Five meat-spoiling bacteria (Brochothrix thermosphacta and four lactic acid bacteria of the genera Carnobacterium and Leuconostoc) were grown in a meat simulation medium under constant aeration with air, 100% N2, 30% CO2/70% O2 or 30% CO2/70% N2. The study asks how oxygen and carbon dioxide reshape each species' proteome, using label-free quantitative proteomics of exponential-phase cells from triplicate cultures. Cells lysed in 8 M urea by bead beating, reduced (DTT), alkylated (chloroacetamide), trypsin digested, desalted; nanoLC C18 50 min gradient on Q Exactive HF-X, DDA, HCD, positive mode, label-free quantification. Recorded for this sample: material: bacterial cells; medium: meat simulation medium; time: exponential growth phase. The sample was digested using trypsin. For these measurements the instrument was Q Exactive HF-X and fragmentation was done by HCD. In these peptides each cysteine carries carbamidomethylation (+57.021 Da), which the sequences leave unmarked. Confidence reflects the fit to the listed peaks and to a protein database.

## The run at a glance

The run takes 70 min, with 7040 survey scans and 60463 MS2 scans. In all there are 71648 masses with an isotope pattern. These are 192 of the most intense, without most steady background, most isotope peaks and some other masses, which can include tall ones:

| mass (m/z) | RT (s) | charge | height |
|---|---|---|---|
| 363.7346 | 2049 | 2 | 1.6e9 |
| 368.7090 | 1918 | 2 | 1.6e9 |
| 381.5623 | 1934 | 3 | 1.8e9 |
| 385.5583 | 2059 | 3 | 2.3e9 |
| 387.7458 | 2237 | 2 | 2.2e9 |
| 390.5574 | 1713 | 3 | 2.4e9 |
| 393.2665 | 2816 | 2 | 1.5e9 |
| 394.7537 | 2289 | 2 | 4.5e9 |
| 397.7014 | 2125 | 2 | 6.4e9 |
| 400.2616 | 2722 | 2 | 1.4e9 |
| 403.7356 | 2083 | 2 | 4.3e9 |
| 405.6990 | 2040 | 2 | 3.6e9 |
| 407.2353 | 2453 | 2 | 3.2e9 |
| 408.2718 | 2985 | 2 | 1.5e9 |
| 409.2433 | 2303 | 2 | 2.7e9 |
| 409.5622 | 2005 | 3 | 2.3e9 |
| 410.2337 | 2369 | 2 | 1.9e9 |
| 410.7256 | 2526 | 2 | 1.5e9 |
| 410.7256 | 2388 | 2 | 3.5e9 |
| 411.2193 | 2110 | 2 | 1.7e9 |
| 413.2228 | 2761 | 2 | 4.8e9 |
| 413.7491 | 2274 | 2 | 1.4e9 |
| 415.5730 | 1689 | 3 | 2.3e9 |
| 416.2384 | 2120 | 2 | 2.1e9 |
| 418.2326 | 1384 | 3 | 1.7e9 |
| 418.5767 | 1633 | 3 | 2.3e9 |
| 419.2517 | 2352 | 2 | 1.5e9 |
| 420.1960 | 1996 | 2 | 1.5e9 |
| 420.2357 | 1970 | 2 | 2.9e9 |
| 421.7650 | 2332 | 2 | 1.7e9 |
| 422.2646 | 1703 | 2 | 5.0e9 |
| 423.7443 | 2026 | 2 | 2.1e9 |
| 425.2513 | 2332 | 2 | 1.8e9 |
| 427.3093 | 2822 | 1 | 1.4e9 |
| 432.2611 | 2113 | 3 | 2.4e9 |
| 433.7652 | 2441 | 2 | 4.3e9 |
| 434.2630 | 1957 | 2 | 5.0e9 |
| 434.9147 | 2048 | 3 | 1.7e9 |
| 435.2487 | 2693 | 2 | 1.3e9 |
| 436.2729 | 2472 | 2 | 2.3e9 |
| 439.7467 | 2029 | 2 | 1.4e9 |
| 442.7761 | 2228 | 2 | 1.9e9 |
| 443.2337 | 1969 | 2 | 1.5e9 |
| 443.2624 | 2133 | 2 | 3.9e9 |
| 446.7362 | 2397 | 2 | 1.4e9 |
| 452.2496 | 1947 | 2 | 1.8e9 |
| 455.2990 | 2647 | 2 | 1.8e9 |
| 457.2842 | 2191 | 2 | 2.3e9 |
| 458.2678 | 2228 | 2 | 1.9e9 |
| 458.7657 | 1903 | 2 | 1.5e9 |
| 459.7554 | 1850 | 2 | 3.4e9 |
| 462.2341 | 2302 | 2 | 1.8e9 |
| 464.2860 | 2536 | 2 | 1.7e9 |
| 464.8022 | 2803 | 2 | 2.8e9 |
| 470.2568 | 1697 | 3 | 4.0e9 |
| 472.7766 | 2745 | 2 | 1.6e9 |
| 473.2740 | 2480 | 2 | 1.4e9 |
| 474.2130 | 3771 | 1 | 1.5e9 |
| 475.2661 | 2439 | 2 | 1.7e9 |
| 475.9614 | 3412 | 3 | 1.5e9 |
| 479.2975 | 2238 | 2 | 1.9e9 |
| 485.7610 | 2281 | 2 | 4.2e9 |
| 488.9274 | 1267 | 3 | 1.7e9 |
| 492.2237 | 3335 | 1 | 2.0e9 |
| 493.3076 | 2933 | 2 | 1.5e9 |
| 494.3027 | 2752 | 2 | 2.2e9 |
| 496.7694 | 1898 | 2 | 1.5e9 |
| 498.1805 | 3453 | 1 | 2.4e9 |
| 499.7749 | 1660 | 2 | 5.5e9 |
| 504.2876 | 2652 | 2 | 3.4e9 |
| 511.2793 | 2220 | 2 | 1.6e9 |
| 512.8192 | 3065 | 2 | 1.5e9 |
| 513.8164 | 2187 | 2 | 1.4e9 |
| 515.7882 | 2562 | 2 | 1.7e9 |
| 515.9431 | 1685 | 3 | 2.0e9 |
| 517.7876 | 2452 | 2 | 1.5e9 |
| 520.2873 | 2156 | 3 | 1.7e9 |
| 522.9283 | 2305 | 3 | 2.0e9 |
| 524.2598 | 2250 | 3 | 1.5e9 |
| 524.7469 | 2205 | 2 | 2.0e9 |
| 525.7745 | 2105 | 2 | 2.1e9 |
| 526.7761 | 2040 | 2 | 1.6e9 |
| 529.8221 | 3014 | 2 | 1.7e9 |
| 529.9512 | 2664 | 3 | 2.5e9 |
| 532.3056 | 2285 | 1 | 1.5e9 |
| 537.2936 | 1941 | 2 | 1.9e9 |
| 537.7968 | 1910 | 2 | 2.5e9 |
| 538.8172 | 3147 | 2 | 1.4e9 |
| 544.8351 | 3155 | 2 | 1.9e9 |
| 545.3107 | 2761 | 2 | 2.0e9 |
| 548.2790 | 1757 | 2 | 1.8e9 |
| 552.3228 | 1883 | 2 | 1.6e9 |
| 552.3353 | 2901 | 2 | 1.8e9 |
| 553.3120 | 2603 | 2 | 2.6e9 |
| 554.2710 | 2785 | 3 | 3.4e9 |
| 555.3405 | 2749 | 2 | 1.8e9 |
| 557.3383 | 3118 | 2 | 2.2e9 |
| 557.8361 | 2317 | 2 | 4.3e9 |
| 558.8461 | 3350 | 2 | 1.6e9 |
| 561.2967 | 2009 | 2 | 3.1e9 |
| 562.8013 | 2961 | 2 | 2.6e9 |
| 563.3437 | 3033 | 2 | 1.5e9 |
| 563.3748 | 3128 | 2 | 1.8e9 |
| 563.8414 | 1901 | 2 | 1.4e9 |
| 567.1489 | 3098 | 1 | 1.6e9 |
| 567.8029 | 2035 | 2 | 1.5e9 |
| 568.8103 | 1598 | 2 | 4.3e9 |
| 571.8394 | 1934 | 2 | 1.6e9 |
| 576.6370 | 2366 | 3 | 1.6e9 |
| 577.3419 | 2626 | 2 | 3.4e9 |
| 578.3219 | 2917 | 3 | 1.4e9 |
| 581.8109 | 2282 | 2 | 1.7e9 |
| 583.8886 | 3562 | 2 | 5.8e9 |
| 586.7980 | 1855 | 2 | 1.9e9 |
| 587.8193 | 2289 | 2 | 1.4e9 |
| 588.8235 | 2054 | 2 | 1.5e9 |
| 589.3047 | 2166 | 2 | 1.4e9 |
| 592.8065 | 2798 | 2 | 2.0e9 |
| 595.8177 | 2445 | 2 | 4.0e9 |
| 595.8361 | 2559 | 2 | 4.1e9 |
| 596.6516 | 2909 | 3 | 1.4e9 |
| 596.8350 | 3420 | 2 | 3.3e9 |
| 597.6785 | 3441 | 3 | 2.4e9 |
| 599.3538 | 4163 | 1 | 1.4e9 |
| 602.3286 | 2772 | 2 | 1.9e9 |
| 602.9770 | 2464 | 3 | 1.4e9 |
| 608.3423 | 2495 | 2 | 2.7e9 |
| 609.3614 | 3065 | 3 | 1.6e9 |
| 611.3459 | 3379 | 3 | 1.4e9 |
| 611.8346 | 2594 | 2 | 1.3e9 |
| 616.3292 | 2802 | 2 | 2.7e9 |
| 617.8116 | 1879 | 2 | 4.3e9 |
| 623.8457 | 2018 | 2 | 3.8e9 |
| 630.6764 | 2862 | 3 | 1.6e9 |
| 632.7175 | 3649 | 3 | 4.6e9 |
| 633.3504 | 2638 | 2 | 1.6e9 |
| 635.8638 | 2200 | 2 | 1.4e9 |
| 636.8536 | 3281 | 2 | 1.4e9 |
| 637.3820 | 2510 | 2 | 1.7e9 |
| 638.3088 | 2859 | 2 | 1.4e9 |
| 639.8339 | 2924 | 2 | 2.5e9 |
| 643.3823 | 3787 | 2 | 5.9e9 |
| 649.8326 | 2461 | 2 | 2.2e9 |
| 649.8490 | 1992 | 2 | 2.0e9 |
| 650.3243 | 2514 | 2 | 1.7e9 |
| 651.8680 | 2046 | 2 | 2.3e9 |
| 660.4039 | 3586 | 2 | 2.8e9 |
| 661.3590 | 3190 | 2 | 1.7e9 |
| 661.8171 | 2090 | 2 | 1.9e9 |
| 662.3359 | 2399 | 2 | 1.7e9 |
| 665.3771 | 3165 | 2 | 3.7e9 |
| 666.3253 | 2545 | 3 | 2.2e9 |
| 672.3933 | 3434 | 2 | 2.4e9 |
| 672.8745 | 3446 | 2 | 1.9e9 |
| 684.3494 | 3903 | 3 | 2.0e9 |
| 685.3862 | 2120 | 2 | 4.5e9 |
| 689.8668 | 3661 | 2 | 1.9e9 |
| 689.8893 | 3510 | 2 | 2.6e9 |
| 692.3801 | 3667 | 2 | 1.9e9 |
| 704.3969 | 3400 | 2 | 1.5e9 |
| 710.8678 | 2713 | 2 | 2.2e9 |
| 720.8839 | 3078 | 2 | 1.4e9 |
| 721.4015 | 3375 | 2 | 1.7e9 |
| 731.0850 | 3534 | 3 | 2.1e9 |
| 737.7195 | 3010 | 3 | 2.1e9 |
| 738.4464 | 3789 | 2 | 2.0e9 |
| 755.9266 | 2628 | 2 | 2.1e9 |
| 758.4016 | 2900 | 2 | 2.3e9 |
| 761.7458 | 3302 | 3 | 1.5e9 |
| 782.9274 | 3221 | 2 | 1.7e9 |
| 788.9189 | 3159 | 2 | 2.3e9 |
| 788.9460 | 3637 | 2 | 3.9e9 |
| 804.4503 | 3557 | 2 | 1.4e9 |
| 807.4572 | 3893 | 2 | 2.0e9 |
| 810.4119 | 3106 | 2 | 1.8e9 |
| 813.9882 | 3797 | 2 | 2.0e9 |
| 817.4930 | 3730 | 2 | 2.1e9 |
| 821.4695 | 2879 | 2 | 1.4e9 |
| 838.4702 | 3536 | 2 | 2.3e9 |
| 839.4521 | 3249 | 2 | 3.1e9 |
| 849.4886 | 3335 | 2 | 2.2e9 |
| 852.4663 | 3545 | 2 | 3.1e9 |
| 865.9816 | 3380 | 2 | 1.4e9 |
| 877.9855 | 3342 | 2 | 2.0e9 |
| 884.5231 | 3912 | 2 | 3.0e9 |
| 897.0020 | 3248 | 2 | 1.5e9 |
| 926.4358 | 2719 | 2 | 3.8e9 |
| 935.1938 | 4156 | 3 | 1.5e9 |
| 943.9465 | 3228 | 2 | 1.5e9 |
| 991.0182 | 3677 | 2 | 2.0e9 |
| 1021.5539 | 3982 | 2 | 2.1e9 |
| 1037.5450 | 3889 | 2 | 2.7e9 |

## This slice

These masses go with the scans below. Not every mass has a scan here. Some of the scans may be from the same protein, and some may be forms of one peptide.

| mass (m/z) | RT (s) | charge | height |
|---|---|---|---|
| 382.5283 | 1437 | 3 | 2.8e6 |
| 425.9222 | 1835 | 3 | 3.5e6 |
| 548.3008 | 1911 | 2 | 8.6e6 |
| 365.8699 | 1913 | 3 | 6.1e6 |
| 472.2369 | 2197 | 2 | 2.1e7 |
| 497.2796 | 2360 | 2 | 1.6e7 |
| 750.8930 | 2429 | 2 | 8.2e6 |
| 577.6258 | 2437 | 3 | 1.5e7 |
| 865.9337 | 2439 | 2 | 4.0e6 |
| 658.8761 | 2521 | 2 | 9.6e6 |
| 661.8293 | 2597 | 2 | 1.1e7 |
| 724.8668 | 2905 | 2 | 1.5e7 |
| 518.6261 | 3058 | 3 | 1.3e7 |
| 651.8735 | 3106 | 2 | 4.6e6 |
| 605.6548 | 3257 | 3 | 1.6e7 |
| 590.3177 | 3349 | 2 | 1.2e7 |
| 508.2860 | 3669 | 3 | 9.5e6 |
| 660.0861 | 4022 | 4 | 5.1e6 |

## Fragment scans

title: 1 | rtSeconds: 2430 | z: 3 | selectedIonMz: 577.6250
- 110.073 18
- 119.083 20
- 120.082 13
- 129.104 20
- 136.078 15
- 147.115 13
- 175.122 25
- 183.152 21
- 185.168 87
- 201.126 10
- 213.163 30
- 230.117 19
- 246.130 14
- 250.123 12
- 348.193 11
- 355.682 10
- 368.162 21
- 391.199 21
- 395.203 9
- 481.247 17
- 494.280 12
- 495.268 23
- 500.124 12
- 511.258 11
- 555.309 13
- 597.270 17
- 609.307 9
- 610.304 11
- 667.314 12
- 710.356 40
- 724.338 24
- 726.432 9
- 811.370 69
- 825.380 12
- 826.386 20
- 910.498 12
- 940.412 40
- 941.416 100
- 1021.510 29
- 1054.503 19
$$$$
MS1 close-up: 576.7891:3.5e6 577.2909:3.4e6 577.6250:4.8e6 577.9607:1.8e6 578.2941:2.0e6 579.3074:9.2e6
Peptide: TQTEHLPISGGDFGGSK
Reliability: 99%
Ion assignments: 147.115 is y1 | 348.193 is y4 | 495.268 is y5 | 667.314 is y7 | 724.338 is y8 | 811.370 is y9 | 1021.510 is y11 | 511.258 is y11++ | 230.117 is b2 | 597.270 is b5 | 710.356 is b6 | 355.682 is b6++ | 129.104 is y1-H2O | 395.203 is b7-H2O++ | 368.162 is int(TEH) | 481.247 is int(TEHL) | 110.073 is imm(H) | 120.082 is imm(F)
Likely also present: VLDDTDFTAR, charge 2, m/z 576.79; its peaks: 175.122 is y1 | 213.163 is b2 | 494.280 is y4 | 609.307 is y5 | 825.380 is y7 | 940.412 is y8

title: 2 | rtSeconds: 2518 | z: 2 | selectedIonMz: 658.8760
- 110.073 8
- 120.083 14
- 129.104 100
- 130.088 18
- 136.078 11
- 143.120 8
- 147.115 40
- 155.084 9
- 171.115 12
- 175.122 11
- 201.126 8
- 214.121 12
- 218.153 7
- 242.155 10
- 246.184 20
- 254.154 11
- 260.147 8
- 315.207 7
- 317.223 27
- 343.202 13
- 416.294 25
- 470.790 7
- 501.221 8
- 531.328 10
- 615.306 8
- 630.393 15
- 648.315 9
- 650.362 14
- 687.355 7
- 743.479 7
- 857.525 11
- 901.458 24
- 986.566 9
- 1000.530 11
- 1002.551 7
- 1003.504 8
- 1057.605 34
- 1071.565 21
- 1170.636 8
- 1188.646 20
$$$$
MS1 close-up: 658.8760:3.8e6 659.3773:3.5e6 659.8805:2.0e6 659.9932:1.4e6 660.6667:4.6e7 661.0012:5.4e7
Peptide: KMAENIVDVAVK
Reliability: 99%
Ion assignments: 147.115 is y1 | 246.184 is y2 | 317.223 is y3 | 416.294 is y4 | 630.393 is y6 | 743.479 is y7 | 857.525 is y8 | 986.566 is y9 | 1057.605 is y10 | 1188.646 is y11 | 260.147 is b2 | 687.355 is b6 | 901.458 is b8 | 1000.530 is b9 | 1071.565 is b10 | 1170.636 is b11 | 129.104 is y1-H2O | 130.088 is y1-NH3 | 650.362 is prec-NH3++ | 143.120 is int(VA-CO) | 171.115 is int(VA)

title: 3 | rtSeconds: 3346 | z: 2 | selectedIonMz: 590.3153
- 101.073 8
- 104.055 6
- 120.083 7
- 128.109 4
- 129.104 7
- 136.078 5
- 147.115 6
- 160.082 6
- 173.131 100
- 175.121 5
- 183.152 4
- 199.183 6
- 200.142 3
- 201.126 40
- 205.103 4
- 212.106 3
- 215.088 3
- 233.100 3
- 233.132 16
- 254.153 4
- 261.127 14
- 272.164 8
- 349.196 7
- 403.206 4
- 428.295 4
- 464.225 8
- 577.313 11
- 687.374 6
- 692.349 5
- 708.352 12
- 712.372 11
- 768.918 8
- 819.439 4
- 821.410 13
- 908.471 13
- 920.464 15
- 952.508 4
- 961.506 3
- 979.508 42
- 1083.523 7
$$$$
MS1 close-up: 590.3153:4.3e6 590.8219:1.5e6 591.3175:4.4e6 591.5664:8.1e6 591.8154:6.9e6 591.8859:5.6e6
Peptide: TVASLMIDAMK
Reliability: 90%
Ion assignments: 147.115 is y1 | 349.196 is y3 | 464.225 is y4 | 577.313 is y5 | 708.352 is y6 | 908.471 is y8 | 979.508 is y9 | 201.126 is b2 | 272.164 is b3 | 129.104 is y1-H2O | 261.127 is y2-NH3 | 961.506 is y9-H2O | 254.153 is b3-H2O | 173.131 is a2 | 403.206 is int(ASLM) | 104.055 is imm(M)

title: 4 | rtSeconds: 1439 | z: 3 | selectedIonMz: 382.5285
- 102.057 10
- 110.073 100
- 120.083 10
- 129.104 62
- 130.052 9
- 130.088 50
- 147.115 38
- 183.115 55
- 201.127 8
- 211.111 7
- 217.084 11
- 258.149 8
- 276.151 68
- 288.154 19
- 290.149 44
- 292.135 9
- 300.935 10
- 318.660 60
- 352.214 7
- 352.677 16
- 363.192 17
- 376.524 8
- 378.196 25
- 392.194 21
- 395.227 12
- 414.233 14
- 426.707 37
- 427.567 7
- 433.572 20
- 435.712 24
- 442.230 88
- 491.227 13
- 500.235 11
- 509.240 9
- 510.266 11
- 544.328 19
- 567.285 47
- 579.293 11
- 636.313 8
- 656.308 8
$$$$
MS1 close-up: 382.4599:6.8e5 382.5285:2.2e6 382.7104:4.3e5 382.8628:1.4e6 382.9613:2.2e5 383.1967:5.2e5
Peptide: RMPGHGFSEK
Reliability: 99%
Ion assignments: 147.115 is y1 | 363.192 is y3 | 510.266 is y4 | 567.285 is y5 | 352.677 is y6++ | 288.154 is b2 | 442.230 is b4 | 579.293 is b5 | 290.149 is b5++ | 636.313 is b6 | 318.660 is b6++ | 392.194 is b7++ | 435.712 is b8++ | 500.235 is b9++ | 129.104 is y1-H2O | 130.088 is y1-NH3 | 258.149 is y2-H2O | 426.707 is b8-H2O++ | 491.227 is b9-H2O++ | 414.233 is a4 | 376.524 is prec-H2O+++ | 217.084 is int(SE) | 292.135 is int(GFS) | 102.057 is imm(E) | 110.073 is imm(H) | 120.083 is imm(F)

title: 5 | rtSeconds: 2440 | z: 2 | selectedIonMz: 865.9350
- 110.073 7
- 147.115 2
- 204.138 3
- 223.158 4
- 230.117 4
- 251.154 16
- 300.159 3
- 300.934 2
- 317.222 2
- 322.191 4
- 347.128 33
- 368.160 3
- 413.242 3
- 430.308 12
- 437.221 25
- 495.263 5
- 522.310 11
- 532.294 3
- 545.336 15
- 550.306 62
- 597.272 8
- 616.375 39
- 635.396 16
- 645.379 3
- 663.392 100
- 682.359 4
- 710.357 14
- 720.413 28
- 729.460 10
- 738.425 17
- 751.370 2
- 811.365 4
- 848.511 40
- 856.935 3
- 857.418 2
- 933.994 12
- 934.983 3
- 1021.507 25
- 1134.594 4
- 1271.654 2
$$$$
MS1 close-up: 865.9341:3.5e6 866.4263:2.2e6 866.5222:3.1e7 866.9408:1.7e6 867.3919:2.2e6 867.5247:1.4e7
The same neutral mass as scan 1, at another charge and at about the same time. The peaks in common include scan 1's b2, b5, b6, y1, y5, y9 and y11.
Peptide: TQTEHLPISGGDFGGSK
Reliability: 90%
Ion assignments: 147.115 is y1 | 495.263 is y5 | 811.365 is y9 | 1021.507 is y11 | 1134.594 is y12 | 1271.654 is y13 | 230.117 is b2 | 597.272 is b5 | 710.357 is b6 | 682.359 is a6 | 857.418 is prec-NH3++ | 110.073 is imm(H)

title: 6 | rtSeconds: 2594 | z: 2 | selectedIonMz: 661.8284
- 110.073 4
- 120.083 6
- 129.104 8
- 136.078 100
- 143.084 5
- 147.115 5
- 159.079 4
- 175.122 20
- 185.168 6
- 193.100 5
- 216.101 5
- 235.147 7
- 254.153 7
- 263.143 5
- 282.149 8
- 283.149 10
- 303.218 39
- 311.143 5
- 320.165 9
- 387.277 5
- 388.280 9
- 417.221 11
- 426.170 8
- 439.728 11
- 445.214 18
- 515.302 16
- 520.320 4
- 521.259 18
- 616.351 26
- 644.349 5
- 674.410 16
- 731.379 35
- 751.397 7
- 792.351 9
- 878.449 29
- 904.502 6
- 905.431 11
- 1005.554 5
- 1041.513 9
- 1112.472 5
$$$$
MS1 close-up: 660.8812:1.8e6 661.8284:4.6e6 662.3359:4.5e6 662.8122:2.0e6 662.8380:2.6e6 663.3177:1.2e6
Peptide: [-17.0265]-QAVYFDTPDKR
Reliability: 90%
Ion assignments: 175.122 is y1 | 303.218 is y2 | 515.302 is y4 | 616.351 is y5 | 731.379 is y6 | 878.449 is y7 | 439.728 is y7++ | 1041.513 is y8 | 521.259 is y8++ | 282.149 is b3 | 445.214 is b4 | 254.153 is a3 | 417.221 is a4 | 235.147 is int(VY-CO) | 263.143 is int(VY) | 283.149 is int(YF-CO) | 311.143 is int(YF) | 426.170 is int(YFD) | 120.083 is imm(F) | 136.078 is imm(Y)

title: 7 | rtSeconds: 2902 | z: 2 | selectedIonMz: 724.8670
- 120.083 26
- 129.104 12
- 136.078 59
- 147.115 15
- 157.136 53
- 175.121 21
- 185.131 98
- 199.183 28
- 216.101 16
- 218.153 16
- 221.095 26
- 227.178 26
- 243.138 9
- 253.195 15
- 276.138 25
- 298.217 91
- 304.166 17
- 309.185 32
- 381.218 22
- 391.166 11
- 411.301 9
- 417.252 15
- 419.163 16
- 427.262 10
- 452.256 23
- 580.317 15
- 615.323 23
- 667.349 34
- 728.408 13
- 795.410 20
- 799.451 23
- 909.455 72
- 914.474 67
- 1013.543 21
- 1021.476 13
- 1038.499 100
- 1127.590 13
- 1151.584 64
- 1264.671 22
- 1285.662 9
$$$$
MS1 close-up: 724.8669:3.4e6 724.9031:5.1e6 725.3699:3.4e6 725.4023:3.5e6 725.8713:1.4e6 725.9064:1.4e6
Peptide: YGTNVDALYAYAK
Reliability: 99%
Ion assignments: 147.115 is y1 | 218.153 is y2 | 381.218 is y3 | 452.256 is y4 | 615.323 is y5 | 728.408 is y6 | 799.451 is y7 | 914.474 is y8 | 1013.543 is y9 | 1127.590 is y10 | 1285.662 is y12 | 221.095 is b2 | 129.104 is y1-H2O | 419.163 is b4-NH3 | 136.078 is imm(Y)
Likely also present: ALLLENQSYIER, charge 2, m/z 724.90; its peaks: 175.121 is y1 | 185.131 is b2 | 298.217 is b3 | 304.166 is y2 | 411.301 is b4 | 417.252 is y3 | 580.317 is y4 | 667.349 is y5 | 795.410 is y6 | 909.455 is y7 | 1038.499 is y8 | 1151.584 is y9 | 1264.671 is y10

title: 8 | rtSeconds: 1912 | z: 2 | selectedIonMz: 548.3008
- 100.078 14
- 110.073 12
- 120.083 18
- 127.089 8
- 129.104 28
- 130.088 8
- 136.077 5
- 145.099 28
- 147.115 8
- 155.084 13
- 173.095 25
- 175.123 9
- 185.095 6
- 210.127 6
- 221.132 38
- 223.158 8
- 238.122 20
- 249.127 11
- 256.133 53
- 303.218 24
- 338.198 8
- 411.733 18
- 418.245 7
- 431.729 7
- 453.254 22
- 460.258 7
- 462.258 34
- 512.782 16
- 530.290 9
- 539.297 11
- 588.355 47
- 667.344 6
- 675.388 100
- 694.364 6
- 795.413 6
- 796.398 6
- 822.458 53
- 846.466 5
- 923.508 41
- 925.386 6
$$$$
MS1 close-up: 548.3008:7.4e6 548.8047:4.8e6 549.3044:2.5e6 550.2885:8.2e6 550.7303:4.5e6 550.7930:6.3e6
Peptide: ATTFSGLDRK
Reliability: 99%
Ion assignments: 147.115 is y1 | 303.218 is y2 | 418.245 is y3 | 588.355 is y5 | 675.388 is y6 | 338.198 is y6++ | 822.458 is y7 | 411.733 is y7++ | 923.508 is y8 | 462.258 is y8++ | 512.782 is y9++ | 173.095 is b2 | 129.104 is y1-H2O | 130.088 is y1-NH3 | 453.254 is y8-H2O++ | 155.084 is b2-H2O | 256.133 is b3-H2O | 145.099 is a2 | 539.297 is prec-H2O++ | 221.132 is int(TF-CO) | 249.127 is int(TF) | 120.083 is imm(F)

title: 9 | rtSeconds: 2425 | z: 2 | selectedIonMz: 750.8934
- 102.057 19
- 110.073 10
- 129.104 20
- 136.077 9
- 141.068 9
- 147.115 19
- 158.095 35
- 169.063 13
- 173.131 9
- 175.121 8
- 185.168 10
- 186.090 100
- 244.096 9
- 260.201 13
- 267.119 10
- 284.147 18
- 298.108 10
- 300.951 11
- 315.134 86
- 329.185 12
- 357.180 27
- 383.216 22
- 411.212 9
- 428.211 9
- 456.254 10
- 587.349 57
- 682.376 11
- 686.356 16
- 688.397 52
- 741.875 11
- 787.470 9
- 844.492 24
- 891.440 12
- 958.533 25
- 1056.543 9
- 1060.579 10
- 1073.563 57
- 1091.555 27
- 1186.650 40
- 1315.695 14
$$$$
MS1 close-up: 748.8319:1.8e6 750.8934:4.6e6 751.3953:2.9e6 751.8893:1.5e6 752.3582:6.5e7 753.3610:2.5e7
Peptide: NAEIDNGVTPTELK
Reliability: 99%
Ion assignments: 147.115 is y1 | 260.201 is y2 | 587.349 is y5 | 688.397 is y6 | 787.470 is y7 | 844.492 is y8 | 958.533 is y9 | 1073.563 is y10 | 1186.650 is y11 | 1315.695 is y12 | 186.090 is b2 | 315.134 is b3 | 129.104 is y1-H2O | 1056.543 is y10-NH3 | 169.063 is b2-NH3 | 298.108 is b3-NH3 | 158.095 is a2 | 102.057 is imm(E)

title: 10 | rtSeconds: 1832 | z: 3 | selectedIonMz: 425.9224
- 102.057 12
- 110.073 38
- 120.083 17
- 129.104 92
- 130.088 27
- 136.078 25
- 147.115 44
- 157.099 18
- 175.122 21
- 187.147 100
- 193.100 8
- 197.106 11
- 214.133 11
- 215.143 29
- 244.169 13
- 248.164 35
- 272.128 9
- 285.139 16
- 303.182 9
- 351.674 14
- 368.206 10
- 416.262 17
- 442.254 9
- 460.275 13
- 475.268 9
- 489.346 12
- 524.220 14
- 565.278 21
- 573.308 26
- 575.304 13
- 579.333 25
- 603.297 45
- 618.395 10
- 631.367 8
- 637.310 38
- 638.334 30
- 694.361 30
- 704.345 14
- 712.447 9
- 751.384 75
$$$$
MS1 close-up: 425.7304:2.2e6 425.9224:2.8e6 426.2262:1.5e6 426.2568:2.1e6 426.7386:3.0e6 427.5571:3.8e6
Peptide: KMLSPTETLKK
Reliability: 60%
Ion assignments: 147.115 is y1 | 489.346 is y4 | 130.088 is y1-NH3 | 442.254 is b4-H2O

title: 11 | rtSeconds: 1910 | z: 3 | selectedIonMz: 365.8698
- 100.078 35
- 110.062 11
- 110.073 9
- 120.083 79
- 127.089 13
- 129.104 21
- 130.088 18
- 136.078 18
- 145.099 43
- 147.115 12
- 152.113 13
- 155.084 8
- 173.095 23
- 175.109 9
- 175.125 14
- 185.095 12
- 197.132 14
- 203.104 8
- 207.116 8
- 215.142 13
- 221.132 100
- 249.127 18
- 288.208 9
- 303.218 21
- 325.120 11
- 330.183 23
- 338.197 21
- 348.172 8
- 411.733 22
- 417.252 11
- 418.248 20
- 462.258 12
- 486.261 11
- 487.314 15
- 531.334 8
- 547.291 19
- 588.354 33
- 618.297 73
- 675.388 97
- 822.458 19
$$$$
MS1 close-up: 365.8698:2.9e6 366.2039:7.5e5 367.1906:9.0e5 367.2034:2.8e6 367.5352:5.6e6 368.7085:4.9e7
Same neutral mass as scan 8, in a different charge state and at about the same time. The peaks in common include scan 8's y2, y3, y5, y6, y6++, y7, y7++ and y8++.
Peptide: ATTFSGLDRK
Reliability: 99%
Ion assignments: 147.115 is y1 | 303.218 is y2 | 152.113 is y2++ | 418.248 is y3 | 531.334 is y4 | 588.354 is y5 | 675.388 is y6 | 338.197 is y6++ | 822.458 is y7 | 411.733 is y7++ | 462.258 is y8++ | 173.095 is b2 | 129.104 is y1-H2O | 130.088 is y1-NH3 | 155.084 is b2-H2O | 145.099 is a2 | 175.109 is int(TT-CO) | 185.095 is int(TT-H2O) | 203.104 is int(TT) | 221.132 is int(TF-CO) | 249.127 is int(TF) | 120.083 is imm(F)

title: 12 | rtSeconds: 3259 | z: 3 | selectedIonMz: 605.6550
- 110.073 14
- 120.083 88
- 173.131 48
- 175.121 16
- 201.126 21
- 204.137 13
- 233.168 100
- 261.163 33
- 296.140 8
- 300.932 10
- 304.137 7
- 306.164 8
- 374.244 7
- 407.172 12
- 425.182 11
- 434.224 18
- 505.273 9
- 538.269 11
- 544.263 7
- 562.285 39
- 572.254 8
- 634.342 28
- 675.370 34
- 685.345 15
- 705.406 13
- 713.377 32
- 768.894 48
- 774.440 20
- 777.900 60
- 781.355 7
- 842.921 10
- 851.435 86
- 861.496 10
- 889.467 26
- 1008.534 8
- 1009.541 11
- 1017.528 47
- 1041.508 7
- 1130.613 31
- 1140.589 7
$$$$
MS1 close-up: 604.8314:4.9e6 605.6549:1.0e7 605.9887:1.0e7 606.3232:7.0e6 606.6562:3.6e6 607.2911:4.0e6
Peptide: IFEGTHLQDVLQQMR
Reliability: 99%
Ion assignments: 175.121 is y1 | 306.164 is y2 | 434.224 is y3 | 562.285 is y4 | 675.370 is y5 | 774.440 is y6 | 889.467 is y7 | 1017.528 is y8 | 1130.613 is y9 | 634.342 is y10++ | 713.377 is y12++ | 777.900 is y13++ | 851.435 is y14++ | 261.163 is b2 | 685.345 is b6 | 1041.508 is b9 | 1140.589 is b10 | 768.894 is y13-H2O++ | 842.921 is y14-NH3++ | 233.168 is a2 | 296.140 is int(GTH) | 425.182 is int(EGTH) | 110.073 is imm(H) | 120.083 is imm(F)
Likely also present: SIM[+15.9949]GVMSLGIGK, charge 2, m/z 604.83; its peaks: 201.126 is b2 | 204.137 is y2 | 374.244 is y4 | 705.406 is y7 | 861.496 is y9 | 1008.534 is y10

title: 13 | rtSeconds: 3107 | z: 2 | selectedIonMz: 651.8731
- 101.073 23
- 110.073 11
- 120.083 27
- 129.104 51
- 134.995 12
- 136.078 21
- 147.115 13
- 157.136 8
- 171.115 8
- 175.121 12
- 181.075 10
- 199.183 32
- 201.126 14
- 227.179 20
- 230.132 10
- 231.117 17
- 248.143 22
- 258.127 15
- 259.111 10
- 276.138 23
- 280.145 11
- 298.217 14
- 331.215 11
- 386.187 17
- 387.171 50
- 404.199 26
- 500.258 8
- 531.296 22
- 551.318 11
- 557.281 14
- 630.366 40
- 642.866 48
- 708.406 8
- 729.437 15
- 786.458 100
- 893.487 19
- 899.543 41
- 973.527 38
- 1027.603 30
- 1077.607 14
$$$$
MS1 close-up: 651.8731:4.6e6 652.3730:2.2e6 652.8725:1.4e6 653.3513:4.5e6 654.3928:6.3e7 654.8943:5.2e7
Peptide: QFQIGVVAEVGR
Reliability: 99%
Ion assignments: 175.121 is y1 | 331.215 is y3 | 531.296 is y5 | 630.366 is y6 | 729.437 is y7 | 786.458 is y8 | 899.543 is y9 | 1027.603 is y10 | 276.138 is b2 | 404.199 is b3 | 258.127 is b2-H2O | 259.111 is b2-NH3 | 386.187 is b3-H2O | 387.171 is b3-NH3 | 500.258 is b4-NH3 | 557.281 is b5-NH3 | 101.073 is a1 | 248.143 is a2 | 642.866 is prec-H2O++ | 171.115 is int(IG) | 120.083 is imm(F)

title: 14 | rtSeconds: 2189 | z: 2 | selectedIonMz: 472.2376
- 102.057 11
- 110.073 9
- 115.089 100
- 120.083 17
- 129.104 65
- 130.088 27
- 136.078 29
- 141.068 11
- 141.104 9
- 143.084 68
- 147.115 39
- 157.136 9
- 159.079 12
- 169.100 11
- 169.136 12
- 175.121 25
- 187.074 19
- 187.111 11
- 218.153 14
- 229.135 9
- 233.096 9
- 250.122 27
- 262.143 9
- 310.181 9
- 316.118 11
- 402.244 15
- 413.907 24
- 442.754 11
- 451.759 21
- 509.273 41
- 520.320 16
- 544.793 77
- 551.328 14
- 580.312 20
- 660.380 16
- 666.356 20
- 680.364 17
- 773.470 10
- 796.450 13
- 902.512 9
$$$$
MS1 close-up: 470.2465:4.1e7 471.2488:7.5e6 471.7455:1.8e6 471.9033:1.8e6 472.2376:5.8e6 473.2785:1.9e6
Peptide: NYDSFVAK
Reliability: 98%
Ion assignments: 147.115 is y1 | 218.153 is y2 | 551.328 is y5 | 666.356 is y6 | 130.088 is y1-NH3 | 250.122 is a2 | 120.083 is imm(F) | 136.078 is imm(Y)

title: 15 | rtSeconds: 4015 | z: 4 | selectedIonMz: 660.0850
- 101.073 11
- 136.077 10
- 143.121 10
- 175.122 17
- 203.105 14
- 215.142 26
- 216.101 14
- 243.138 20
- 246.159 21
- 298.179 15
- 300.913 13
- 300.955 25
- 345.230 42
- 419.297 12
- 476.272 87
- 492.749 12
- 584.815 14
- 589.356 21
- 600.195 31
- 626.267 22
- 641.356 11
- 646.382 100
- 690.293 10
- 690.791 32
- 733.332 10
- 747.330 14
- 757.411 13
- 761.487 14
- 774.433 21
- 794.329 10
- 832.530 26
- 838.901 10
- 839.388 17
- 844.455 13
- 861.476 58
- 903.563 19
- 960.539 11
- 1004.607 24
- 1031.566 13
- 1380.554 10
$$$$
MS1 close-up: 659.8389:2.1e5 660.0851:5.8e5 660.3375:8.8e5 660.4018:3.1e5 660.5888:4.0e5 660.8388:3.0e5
Peptide: not identified

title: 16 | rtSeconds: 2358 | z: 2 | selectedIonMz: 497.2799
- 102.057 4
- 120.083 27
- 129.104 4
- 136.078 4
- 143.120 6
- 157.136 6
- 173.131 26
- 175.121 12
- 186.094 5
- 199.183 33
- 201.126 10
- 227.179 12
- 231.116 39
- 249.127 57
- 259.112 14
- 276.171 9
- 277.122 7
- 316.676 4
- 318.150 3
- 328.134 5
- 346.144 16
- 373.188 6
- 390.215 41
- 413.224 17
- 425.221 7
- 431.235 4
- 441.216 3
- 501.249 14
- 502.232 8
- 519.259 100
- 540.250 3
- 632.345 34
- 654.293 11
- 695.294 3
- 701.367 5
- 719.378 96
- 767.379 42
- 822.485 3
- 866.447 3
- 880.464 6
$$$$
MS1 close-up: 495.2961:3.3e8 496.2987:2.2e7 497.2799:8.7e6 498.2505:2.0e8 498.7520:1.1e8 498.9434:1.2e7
Peptide: IILNDSYR
Reliability: 98%
Ion assignments: 175.121 is y1 | 425.221 is y3 | 540.250 is y4 | 654.293 is y5 | 767.379 is y6 | 880.464 is y7 | 227.179 is b2 | 199.183 is a2 | 136.078 is imm(Y)

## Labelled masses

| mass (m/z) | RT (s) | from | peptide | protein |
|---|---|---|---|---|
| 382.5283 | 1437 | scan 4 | RMPGHGFSEK | glpD |
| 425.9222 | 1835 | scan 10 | KMLSPTETLKK (uncertain) | glpD, if the peptide is right |
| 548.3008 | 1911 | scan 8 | ATTFSGLDRK | glpD |
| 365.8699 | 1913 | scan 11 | ATTFSGLDRK | glpD |
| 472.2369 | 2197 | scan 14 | NYDSFVAK | glpD |
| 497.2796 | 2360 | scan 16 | IILNDSYR | Putative magnesium efflux pump (A0A2X0RVI5) |
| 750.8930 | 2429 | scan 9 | NAEIDNGVTPTELK | Putative magnesium efflux pump (A0A2X0RVI5) |
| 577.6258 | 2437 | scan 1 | TQTEHLPISGGDFGGSK | glpD |
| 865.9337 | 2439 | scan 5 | TQTEHLPISGGDFGGSK | glpD |
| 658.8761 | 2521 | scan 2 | KMAENIVDVAVK | glpD |
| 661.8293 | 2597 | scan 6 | [-17.0265]-QAVYFDTPDKR | glpD |
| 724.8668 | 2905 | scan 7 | YGTNVDALYAYAK | glpD |
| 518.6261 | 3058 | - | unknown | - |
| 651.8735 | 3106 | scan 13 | QFQIGVVAEVGR | glpD |
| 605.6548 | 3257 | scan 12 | IFEGTHLQDVLQQMR | Putative magnesium efflux pump (A0A2X0RVI5) |
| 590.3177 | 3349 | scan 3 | TVASLMIDAMK | Putative magnesium efflux pump (A0A2X0RVI5) |
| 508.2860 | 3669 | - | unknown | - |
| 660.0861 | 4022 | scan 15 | unknown | - |

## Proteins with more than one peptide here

- Scans 1, 2, 4, 5, 6, 7, 8, 11, 13 and 14: 8 peptides of Glycerol-3-phosphate dehydrogenase (glpD, A0A2X0PVG8). These scans cover residues 2-11, 76-87, 270-280, 382-428 and 450-462 of its 550 residues. Scan 10 may belong here too.
- Scans 3, 9, 12 and 16: 4 peptides of Putative magnesium efflux pump (BTBSAS_10119, A0A2X0RVI5). These scans cover residues 172-193 and 284-309 of its 431 residues.